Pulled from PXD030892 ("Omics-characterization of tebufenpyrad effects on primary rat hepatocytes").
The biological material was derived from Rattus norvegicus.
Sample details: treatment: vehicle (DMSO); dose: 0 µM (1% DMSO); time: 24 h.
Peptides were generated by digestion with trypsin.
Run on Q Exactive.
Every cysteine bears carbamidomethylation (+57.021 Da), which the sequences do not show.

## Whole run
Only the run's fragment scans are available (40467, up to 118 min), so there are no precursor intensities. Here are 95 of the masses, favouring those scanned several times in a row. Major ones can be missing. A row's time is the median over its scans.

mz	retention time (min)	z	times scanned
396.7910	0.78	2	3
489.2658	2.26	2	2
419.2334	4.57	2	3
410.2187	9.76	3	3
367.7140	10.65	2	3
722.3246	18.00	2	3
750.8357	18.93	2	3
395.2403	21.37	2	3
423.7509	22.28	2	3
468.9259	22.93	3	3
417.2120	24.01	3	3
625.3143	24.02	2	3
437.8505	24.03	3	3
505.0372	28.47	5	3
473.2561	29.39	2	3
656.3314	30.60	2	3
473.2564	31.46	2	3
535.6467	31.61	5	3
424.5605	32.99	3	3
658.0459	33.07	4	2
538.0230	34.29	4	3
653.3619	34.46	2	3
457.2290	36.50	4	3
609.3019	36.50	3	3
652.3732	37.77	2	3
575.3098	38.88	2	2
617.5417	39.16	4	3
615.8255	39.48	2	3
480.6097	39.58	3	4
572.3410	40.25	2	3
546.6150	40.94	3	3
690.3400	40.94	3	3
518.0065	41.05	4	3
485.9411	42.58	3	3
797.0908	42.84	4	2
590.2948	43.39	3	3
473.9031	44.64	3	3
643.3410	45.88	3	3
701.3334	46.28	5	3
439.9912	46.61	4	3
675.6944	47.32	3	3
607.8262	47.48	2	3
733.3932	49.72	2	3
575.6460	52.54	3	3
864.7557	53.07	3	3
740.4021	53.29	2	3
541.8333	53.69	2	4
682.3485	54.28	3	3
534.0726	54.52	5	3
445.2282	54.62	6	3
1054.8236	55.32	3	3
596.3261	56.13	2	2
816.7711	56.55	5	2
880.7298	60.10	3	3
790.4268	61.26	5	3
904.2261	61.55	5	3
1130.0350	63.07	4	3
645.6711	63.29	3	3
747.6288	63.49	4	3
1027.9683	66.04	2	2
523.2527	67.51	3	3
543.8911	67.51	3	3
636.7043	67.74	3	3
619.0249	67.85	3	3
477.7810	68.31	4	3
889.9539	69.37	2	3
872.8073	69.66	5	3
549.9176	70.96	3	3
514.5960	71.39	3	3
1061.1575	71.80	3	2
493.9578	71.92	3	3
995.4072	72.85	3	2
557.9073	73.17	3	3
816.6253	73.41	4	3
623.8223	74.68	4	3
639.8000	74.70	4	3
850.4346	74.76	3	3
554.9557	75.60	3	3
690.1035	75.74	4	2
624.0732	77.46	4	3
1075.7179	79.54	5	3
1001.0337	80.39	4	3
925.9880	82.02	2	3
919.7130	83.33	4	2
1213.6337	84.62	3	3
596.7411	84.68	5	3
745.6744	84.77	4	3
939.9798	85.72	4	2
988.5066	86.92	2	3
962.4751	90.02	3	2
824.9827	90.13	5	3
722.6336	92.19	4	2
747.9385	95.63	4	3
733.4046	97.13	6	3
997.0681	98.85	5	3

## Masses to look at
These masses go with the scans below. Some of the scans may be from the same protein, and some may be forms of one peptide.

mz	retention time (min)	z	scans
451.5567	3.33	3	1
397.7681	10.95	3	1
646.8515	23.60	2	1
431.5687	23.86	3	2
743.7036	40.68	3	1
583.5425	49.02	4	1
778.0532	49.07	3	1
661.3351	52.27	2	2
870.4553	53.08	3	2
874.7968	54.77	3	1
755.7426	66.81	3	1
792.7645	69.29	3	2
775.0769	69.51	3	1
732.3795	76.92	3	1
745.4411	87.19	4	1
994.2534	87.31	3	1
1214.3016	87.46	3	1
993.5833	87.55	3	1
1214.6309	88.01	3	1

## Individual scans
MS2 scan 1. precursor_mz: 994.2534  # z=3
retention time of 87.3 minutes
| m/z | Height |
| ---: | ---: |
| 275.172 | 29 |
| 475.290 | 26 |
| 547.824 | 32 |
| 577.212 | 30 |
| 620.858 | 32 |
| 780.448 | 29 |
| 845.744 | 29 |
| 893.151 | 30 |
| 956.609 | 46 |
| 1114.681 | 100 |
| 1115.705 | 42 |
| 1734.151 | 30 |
Matched peaks: {"y3 +GAK": 275.172, "y5 +SL": 475.290, "y10": 956.609, "y12 +SA": 1114.681, "b7": 780.448}
Putative peptide: LALRNPDKNVVFSPLSISAALAILSLGAK with an M+2 precursor, tentative

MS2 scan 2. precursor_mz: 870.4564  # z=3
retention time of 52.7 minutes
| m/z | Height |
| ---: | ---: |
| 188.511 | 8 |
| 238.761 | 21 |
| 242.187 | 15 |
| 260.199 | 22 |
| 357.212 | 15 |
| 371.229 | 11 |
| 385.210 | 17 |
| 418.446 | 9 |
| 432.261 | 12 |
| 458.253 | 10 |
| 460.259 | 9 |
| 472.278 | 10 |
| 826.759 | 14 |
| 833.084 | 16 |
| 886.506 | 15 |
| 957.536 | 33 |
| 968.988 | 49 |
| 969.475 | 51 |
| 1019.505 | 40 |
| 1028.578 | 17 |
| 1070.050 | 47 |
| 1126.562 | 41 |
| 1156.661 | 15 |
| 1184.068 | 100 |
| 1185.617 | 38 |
Matched peaks: {"y2 +LK": 260.199, "y16 2+": 968.988, "y17 2+ +T": 1019.505, "y18 2+ +T": 1070.050, "y19 2+ +L": 1126.562, "y20 2+ +D": 1184.068, "b2 +IK": 242.187, "b3 +D": 357.212, "y3-H2O": 371.229, "b8-NH3 2+": 458.253}
Putative peptide: IKDLTTPYVRDEELSCSVLELK with an M+1 precursor, fairly confident; or IKEVTTPYVRDEELSCSVLELK with an M+1 precursor, doubtful

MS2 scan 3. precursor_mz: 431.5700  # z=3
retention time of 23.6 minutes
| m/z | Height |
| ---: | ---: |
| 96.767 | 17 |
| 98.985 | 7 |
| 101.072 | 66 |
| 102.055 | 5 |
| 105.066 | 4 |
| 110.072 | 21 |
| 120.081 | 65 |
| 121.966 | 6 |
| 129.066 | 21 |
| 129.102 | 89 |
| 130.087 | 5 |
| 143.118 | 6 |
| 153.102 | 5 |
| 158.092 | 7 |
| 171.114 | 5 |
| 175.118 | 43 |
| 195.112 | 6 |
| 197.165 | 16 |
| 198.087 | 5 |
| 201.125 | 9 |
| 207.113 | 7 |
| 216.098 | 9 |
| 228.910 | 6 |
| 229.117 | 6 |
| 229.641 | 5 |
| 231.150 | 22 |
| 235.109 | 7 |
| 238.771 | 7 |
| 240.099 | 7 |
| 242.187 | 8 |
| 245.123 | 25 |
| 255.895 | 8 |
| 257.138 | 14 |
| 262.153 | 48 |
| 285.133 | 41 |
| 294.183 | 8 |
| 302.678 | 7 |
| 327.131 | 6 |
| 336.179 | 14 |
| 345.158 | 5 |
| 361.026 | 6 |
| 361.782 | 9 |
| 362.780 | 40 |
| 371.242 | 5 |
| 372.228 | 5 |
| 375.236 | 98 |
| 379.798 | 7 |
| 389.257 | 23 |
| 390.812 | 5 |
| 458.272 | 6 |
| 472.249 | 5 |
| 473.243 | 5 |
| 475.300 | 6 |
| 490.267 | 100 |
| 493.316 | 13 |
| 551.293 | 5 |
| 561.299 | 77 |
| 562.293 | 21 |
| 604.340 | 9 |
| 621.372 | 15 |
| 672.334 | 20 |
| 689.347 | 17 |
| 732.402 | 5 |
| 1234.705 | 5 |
Matched peaks: {"y1 +R": 175.118, "y2 +S": 262.153, "y3 +L": 375.236, "y4 +D": 490.267, "y5 +A": 561.299, "y6 +Q": 689.347, "b2 +KI": 242.187, "b3 +F": 389.257, "b5 +SQ": 604.340, "b5 2+": 302.678, "b6 +Q": 732.402, "y1-NH3": 158.092, "y2-NH3": 245.123, "y4-H2O": 472.249, "y4-NH3": 473.243, "y6-NH3": 672.334, "y6-H2O 2+": 336.179, "b3-H2O": 371.242, "b3-NH3": 372.228, "b4-H2O": 458.272, "b4-H2O 2+": 229.641, "b10-NH3 2+": 551.293, "internal-SQ-H2O": 198.087, "internal-LS": 201.125, "internal-FS-CO": 207.113, "internal-SQ": 216.098, "internal-DL": 229.117, "internal-FS": 235.109, "Q immonium": 101.072, "F immonium": 120.081}
Putative peptide: KIFSQQADLSR, confident

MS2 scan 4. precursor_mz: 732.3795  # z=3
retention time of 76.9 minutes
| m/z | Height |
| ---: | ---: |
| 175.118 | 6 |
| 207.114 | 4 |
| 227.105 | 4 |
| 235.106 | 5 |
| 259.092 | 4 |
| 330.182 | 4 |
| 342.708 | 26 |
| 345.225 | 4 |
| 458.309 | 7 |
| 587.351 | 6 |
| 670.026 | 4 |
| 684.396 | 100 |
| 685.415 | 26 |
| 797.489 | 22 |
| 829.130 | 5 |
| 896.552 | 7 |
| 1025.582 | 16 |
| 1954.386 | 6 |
Matched peaks: {"y1 +R": 175.118, "y3 +GI": 345.225, "y4 +L": 458.309, "y5 +E": 587.351, "y6 +P": 684.396, "y6 2+": 342.708, "y7 +L": 797.489, "y8 +V": 896.552, "y9 +E": 1025.582, "b2 +FS": 235.106, "b3-H2O": 330.182, "a2": 207.114, "internal-EE": 259.092}
Putative peptide: FSISTDYNLEEVLPELGIR, confident

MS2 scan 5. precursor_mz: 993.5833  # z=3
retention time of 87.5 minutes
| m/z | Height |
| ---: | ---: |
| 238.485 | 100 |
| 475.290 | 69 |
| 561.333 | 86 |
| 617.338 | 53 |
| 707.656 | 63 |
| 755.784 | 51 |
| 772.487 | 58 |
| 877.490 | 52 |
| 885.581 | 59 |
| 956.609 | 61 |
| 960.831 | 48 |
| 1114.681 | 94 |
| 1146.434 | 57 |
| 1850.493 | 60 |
Matched peaks: {"y5": 475.290, "y8 +AIL": 772.487, "y9 +L": 885.581, "y10 +A": 956.609, "y12 +SA": 1114.681, "b10 2+": 561.333}
Putative peptide: LALRNPDKNVVFSPLSISAALAILSLGAK, tentative

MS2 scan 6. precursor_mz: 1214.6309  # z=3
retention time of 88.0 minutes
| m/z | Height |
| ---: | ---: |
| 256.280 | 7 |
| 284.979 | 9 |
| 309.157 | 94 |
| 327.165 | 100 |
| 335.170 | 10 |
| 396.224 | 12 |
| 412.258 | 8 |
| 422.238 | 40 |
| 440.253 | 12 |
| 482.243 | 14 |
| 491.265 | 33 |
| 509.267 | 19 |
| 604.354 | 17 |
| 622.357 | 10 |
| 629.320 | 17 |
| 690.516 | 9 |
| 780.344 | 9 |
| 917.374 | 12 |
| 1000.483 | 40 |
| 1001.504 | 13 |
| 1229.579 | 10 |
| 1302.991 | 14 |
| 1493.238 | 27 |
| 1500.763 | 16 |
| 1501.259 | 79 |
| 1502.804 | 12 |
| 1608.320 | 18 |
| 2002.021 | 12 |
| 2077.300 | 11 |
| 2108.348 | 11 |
Matched peaks: {"y3 +MGK": 335.170, "y4 +F": 482.243, "y5 +F": 629.320, "y9": 1000.483, "y28 2+": 1608.320, "b5-H2O": 509.267}
Putative peptide: SLPQTVPLLNFNRPFM(ox)LVITDNNGQSVFFMGK with an M+1 precursor, tentative

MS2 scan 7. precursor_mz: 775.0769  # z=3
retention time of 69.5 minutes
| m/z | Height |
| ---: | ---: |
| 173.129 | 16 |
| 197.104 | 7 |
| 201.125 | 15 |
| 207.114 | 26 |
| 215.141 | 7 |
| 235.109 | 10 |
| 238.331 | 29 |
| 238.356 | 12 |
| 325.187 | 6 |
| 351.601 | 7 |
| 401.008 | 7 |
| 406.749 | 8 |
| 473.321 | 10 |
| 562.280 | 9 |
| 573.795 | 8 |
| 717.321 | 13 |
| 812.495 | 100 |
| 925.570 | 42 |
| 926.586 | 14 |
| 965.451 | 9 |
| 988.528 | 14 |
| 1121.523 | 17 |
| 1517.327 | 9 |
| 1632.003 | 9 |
Against scan 4, the neutral mass is about 128.09 Da heavier. Shared peaks include scan 4's b2. Shifted by that mass, divided by the ion's charge: scan 4's y3 to 473.321 (y4 here), y6 to 812.495 (y7 here), y6 2+ to 406.749 (y7 2+ here), y7 to 925.570 (y8 here).
Matched peaks: {"y4": 473.321, "y7 +PEL": 812.495, "y7 2+": 406.749, "y8 +L": 925.570, "y17 2+": 988.528, "b2 +FS": 235.109, "a2": 207.114, "internal-SI-CO": 173.129, "internal-SI": 201.125}
Putative peptide: FSISTDYNLEEVLPELGIRK, fairly confident

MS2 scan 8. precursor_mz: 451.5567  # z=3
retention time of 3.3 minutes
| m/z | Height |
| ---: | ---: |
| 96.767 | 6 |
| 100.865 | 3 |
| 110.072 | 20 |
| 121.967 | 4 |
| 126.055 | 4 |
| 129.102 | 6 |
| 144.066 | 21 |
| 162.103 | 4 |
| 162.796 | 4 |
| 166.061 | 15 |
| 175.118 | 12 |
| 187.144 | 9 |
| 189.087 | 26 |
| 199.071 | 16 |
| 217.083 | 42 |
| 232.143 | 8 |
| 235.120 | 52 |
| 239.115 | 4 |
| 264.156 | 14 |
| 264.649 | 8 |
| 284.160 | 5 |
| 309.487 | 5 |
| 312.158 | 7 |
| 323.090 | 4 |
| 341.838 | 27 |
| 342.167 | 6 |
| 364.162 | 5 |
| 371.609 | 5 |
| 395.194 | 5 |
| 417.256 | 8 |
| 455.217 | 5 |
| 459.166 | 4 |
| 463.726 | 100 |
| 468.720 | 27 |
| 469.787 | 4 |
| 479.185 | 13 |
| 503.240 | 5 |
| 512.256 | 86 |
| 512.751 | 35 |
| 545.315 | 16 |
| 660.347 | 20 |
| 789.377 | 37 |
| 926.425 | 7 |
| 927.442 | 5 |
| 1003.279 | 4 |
Matched peaks: {"y1 +R": 175.118, "y2 +G": 232.143, "y4 +GK": 417.256, "y5 +Q": 545.315, "y6 +D": 660.347, "y7 +E": 789.377, "y7 2+": 395.194, "y8 2+ +H": 463.726, "y9 2+ +P": 512.256, "y9 3+": 341.838, "b2 +DT": 217.083, "y5-NH3 2+": 264.649, "y8-NH3 2+": 455.217, "y9-H2O 2+": 503.240, "b2-H2O": 199.071, "b3-H2O": 312.158, "a2": 189.087, "internal-PH": 235.120, "internal-PHE": 364.162, "internal-PHED": 479.185, "H immonium": 110.072}
Putative peptide: DTLPHEDQGKGR, confident

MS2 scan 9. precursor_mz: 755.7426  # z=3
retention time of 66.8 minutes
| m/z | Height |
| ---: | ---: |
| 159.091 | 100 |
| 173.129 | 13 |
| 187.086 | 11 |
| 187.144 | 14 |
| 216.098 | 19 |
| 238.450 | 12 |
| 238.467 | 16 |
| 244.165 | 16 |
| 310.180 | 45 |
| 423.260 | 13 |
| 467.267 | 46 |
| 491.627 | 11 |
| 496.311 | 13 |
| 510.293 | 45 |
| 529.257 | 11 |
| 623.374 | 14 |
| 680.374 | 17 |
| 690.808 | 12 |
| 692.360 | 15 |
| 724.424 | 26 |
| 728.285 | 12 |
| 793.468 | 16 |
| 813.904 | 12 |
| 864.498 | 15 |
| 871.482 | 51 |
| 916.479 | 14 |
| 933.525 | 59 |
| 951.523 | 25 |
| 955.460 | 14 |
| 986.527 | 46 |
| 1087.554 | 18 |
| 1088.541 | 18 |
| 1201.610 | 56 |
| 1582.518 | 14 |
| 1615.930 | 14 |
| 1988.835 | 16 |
Matched peaks: {"y2 +YK": 310.180, "y3 +L": 423.260, "y4 +S": 510.293, "y5 +L": 623.374, "y6 +T": 724.424, "y7 +F": 871.482, "y8 +D": 986.527, "y9 +T": 1087.554, "y10 +N": 1201.610, "b6": 680.374, "b7 +L": 793.468, "b8 +A": 864.498, "b9 +S": 951.523, "y12-H2O 2+": 692.360, "b9-H2O": 933.525, "b9-H2O 2+": 467.267, "internal-NT": 216.098}
Putative peptide: QLHSLTLASINTDFTLSLYK, confident

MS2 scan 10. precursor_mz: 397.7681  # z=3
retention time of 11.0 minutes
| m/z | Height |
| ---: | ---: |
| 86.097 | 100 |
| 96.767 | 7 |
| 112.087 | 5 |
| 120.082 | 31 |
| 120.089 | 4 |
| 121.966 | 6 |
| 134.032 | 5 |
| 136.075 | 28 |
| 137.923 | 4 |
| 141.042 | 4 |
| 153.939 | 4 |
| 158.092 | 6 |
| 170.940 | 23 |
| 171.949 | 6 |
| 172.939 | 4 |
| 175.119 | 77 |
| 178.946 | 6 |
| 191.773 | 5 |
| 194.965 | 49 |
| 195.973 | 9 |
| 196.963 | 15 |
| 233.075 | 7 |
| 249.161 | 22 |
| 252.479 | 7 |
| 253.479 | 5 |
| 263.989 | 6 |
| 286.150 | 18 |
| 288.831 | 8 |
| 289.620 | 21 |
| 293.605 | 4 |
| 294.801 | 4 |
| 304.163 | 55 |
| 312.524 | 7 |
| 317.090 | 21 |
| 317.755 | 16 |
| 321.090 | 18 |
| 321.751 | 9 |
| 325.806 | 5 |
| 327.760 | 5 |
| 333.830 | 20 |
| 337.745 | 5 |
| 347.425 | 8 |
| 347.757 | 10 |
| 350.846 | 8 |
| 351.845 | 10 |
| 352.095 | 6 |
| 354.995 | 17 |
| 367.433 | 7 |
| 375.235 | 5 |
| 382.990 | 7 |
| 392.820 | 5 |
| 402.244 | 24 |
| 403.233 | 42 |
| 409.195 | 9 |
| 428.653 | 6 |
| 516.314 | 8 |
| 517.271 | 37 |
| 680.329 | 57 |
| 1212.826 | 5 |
Matched peaks: no ion series assigned
Putative peptide: no confident match

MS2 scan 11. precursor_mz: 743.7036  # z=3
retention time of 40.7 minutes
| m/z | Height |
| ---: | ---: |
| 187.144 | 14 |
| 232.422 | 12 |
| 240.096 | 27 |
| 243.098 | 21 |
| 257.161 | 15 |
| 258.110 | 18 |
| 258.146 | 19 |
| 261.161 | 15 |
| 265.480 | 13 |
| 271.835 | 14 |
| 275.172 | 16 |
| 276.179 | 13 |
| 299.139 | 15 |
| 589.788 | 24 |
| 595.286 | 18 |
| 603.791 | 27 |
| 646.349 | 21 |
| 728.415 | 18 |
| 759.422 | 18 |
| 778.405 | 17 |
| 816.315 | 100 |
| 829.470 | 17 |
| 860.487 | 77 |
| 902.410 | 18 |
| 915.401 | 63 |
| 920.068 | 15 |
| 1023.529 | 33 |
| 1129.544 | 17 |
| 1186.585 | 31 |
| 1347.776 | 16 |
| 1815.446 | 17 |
Matched peaks: {"y2 +QK": 275.172, "y5 +EEI": 646.349, "y6 +L": 759.422, "y7 +T": 860.487, "y8 +Y": 1023.529, "y9 +Y": 1186.585, "b2 +(ac)-AE": 243.098, "b8": 915.401, "b10 2+ +KY": 603.791, "y2-H2O": 257.161, "y2-NH3": 258.146, "internal-EQ-H2O": 240.096, "internal-EQ": 258.110}
Putative peptide: (ac)-AEQSDKDVKYYTLEEIQK, fairly confident

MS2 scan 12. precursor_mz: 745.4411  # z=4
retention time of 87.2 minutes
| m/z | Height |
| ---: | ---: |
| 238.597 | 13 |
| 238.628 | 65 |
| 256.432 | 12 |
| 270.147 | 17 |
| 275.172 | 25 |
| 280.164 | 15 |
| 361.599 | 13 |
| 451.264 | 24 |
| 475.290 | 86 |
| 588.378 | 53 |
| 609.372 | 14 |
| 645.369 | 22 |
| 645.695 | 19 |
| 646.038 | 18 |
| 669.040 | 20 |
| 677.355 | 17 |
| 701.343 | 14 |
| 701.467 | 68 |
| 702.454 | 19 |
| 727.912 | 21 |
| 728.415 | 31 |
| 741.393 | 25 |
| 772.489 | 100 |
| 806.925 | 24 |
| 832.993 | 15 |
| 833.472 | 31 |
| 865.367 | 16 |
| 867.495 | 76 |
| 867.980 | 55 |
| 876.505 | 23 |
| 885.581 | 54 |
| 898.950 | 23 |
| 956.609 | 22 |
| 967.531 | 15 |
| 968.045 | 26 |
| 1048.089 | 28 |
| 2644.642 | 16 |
Matched peaks: {"y3 +GAK": 275.172, "y5 +SL": 475.290, "y6 +L": 588.378, "y7 +I": 701.467, "y8 +A": 772.489, "y9 +L": 885.581, "y10 +A": 956.609, "b13 2+": 727.912, "b15 2+ +PL": 832.993, "b16 2+ +S": 876.505, "b16-H2O 2+": 867.495, "b16-NH3 2+": 867.980, "b18-H2O 2+": 967.531, "b18-NH3 2+": 968.045, "b13 2+ isotope": 728.415}
Putative peptide: LALRNPDKNVVFSPLSISAALAILSLGAK, fairly confident

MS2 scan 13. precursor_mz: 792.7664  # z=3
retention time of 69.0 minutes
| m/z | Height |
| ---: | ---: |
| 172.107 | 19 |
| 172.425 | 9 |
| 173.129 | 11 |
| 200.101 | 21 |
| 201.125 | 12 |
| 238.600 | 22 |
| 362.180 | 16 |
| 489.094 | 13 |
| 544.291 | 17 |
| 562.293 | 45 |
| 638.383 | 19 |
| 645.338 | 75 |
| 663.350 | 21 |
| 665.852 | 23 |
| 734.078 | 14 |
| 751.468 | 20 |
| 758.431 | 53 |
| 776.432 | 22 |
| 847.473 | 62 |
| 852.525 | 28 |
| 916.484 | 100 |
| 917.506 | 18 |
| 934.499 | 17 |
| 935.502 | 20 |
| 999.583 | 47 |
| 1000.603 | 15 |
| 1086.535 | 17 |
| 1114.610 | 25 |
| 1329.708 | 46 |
Matched peaks: {"y5": 638.383, "y6 +L": 751.468, "y7 +T": 852.525, "y8 +F": 999.583, "y9 +D": 1114.610, "y11 +NT": 1329.708, "b3 +(pyro)-QLH": 362.180, "b5 +SL": 562.293, "b6 +T": 663.350, "b7 +L": 776.432, "b8 +A": 847.473, "b9 +S": 934.499, "b5-H2O": 544.291, "b6-H2O": 645.338, "b7-H2O": 758.431, "b9-H2O": 916.484, "internal-SL-CO": 173.129, "internal-SL": 201.125, "b9 isotope": 935.502}
Putative peptide: (pyro)-QLHSLTLASINTDFTLSLYKK, confident

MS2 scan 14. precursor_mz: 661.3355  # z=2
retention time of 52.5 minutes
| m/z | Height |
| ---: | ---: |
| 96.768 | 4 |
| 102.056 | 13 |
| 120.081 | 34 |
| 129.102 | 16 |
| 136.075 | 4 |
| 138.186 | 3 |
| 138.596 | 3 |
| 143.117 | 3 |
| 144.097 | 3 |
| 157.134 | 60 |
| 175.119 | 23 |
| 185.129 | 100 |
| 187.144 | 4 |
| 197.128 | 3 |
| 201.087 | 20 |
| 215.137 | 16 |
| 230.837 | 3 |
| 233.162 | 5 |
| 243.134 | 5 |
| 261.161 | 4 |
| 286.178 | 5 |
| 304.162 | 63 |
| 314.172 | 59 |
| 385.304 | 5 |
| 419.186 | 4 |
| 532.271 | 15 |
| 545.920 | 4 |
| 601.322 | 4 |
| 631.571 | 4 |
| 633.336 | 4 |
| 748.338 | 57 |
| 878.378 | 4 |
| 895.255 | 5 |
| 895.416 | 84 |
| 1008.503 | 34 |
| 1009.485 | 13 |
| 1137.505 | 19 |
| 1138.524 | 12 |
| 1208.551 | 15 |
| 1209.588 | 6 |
Matched peaks: {"y1 +R": 175.119, "y2 +E": 304.162, "y3 +D": 419.186, "y4 +L": 532.271, "y7 +FSE": 895.416, "y8 +L": 1008.503, "b2 +IA": 185.129, "b3 +E": 314.172, "a2": 157.134, "a3": 286.178, "internal-AE": 201.087, "internal-EL-CO": 215.137, "internal-EL": 243.134, "internal-LF": 261.161, "E immonium": 102.056, "F immonium": 120.081}
Putative peptide: IAELFSELDER, confident

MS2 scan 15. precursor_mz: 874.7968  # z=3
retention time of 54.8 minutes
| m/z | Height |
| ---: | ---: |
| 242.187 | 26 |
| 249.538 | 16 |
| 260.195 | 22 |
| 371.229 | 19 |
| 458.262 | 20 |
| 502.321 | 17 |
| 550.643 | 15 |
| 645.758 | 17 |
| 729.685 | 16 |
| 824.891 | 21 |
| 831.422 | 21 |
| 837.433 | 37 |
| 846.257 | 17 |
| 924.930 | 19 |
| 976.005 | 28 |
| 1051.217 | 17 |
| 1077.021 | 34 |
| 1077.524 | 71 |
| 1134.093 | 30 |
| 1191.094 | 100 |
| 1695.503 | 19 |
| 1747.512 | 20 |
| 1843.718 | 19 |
Matched peaks: {"y2 +LK": 260.195, "y4 +LE": 502.321, "y16 2+": 976.005, "y20 2+": 1191.094, "b2 +IK": 242.187, "y3-H2O": 371.229, "y7-NH3": 831.422, "y14-NH3 2+": 837.433, "internal-KDLT": 458.262}
Putative peptide: IKDLTTPYIRDEELSCSVLELK, tentative

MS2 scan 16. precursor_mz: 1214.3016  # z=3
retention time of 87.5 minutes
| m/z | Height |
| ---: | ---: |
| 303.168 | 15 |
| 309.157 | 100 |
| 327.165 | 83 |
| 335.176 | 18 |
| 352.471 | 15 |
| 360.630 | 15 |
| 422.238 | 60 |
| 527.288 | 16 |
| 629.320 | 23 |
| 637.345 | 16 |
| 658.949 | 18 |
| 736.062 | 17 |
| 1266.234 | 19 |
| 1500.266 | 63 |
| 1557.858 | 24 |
Matched peaks: {"y3 +MGK": 335.176, "y5 +FF": 629.320, "y26 2+": 1500.266, "b5": 527.288, "internal-PQT-H2O": 309.157, "internal-PQT": 327.165}
Putative peptide: SLPQTIPLLNFNRPFMLVITDNNGQSVFFMGK with an M+2 precursor, tentative

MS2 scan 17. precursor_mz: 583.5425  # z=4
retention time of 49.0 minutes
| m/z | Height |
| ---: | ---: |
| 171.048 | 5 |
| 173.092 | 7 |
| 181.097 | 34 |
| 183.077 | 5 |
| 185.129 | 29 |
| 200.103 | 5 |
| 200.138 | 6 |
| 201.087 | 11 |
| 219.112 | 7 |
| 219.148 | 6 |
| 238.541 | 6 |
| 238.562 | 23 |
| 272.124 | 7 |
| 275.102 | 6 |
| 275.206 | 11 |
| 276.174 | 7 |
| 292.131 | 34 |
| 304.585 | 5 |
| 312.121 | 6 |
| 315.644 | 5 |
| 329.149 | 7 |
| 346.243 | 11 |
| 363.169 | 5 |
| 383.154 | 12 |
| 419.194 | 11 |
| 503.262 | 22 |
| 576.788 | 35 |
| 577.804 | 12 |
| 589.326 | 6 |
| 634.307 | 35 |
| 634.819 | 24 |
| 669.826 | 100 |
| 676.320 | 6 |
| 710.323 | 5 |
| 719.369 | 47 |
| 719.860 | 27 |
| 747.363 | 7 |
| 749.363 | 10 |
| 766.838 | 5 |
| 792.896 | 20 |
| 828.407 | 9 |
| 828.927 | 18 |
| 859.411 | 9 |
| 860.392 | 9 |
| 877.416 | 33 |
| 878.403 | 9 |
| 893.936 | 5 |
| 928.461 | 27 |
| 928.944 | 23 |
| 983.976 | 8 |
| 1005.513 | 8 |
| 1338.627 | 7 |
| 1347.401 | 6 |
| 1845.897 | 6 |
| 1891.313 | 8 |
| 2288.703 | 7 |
Matched peaks: {"y2 +KK": 275.206, "y3 +A": 346.243, "y5 +NE": 589.326, "y6 +C": 749.363, "y7 +Q": 877.416, "y8 +K": 1005.513, "y8 2+": 503.262, "y9 2+ +F": 576.788, "y10 2+ +D": 634.307, "y11 +A": 1338.627, "y11 2+": 669.826, "y12 2+ +V": 719.369, "y13 2+ +F": 792.896, "y14 2+ +A": 828.407, "y16 2+ +AE": 928.461, "b2 +AL": 185.129, "b6": 676.320, "b7 +A": 747.363, "b16 2+": 928.944, "y7-H2O": 859.411, "y7-NH3": 860.392, "y17-NH3 2+": 983.976, "internal-AE-CO": 173.092, "internal-AE-H2O": 183.077, "internal-QA": 200.103, "internal-AK": 200.138, "internal-AE": 201.087, "internal-AF": 219.112, "internal-AEA": 272.124, "internal-AEAF": 419.194}
Putative peptide: ALYQAEAFVADFKQCNEAKK, confident

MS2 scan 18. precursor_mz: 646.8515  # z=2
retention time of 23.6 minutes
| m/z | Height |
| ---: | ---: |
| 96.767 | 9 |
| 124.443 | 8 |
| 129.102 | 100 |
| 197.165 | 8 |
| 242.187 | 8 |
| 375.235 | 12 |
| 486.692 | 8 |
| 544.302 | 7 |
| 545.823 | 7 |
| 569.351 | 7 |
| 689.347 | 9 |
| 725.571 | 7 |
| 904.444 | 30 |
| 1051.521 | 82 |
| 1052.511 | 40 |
The same neutral mass as scan 3, in a different charge state and at about the same time. The peaks in common include scan 3's b2, y3 and y6.
Matched peaks: {"y3 +LSR": 375.235, "y6 +QAD": 689.347, "y8 +SQ": 904.444, "y9 +F": 1051.521, "b2 +KI": 242.187}
Putative peptide: KIFSQQADLSR, fairly confident

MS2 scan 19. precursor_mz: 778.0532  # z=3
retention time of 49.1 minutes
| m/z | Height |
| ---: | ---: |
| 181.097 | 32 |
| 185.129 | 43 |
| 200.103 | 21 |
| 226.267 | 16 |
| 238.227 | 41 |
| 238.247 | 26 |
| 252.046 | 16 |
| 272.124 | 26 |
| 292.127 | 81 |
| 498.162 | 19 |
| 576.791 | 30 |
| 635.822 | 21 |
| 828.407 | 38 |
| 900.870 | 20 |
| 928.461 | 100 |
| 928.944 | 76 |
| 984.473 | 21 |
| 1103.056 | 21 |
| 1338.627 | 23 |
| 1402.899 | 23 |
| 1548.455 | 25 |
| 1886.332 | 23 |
Matched peaks: {"y9 2+": 576.791, "y11 +AD": 1338.627, "y14 2+ +AFV": 828.407, "y16 2+ +AE": 928.461, "b2 +AL": 185.129, "b16 2+": 928.944, "internal-QA": 200.103, "internal-AEA": 272.124, "internal-YQ": 292.127}
Putative peptide: ALYQAEAFVADFKQCNEAKK with an M+1 precursor, fairly confident

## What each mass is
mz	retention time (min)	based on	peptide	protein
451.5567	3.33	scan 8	DTLPHEDQGKGR	Serpina3k
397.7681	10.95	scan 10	no label	-
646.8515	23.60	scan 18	KIFSQQADLSR	Serpina3k
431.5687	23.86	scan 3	KIFSQQADLSR	Serpina3k
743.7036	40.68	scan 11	(ac)-AEQSDKDVKYYTLEEIQK	Cyb5a
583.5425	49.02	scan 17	ALYQAEAFVADFKQCNEAKK	Serpina3k
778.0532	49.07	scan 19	ALYQAEAFVADFKQCNEAKK with an M+1 precursor	Serpina3k
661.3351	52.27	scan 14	IAELFSELDER	Serpina3k
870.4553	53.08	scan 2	IKDLTTPYVRDEELSCSVLELK with an M+1 precursor	a variant or close relative of Serpina3k
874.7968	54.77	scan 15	IKDLTTPYIRDEELSCSVLELK (uncertain)	Serpina3k, if the peptide is right
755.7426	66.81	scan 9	QLHSLTLASINTDFTLSLYK	Serpina3k
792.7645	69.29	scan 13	(pyro)-QLHSLTLASINTDFTLSLYKK	Serpina3k
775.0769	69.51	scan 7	FSISTDYNLEEVLPELGIRK	Serpina3k
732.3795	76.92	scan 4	FSISTDYNLEEVLPELGIR	Serpina3k
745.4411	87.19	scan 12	LALRNPDKNVVFSPLSISAALAILSLGAK	Serpina3k
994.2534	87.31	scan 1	LALRNPDKNVVFSPLSISAALAILSLGAK with an M+2 precursor (uncertain)	Serpina3k, if the peptide is right
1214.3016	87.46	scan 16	SLPQTIPLLNFNRPFMLVITDNNGQSVFFMGK with an M+2 precursor (uncertain)	Serpina3k, if the peptide is right
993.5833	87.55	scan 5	LALRNPDKNVVFSPLSISAALAILSLGAK (uncertain)	Serpina3k, if the peptide is right
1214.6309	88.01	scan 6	SLPQTVPLLNFNRPFM(ox)LVITDNNGQSVFFMGK with an M+1 precursor (only a guess)	a variant or close relative of Serpina3k, if the peptide is right

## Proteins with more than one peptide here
- Scans 2, 3, 4, 7, 8, 9, 12, 13, 14, 17, 18 and 19: 10 peptides of Serine protease inhibitor A3K (Serpina3k, P05545) or of its close relatives. Scans 1, 5, 6, 15 and 16 may belong here too.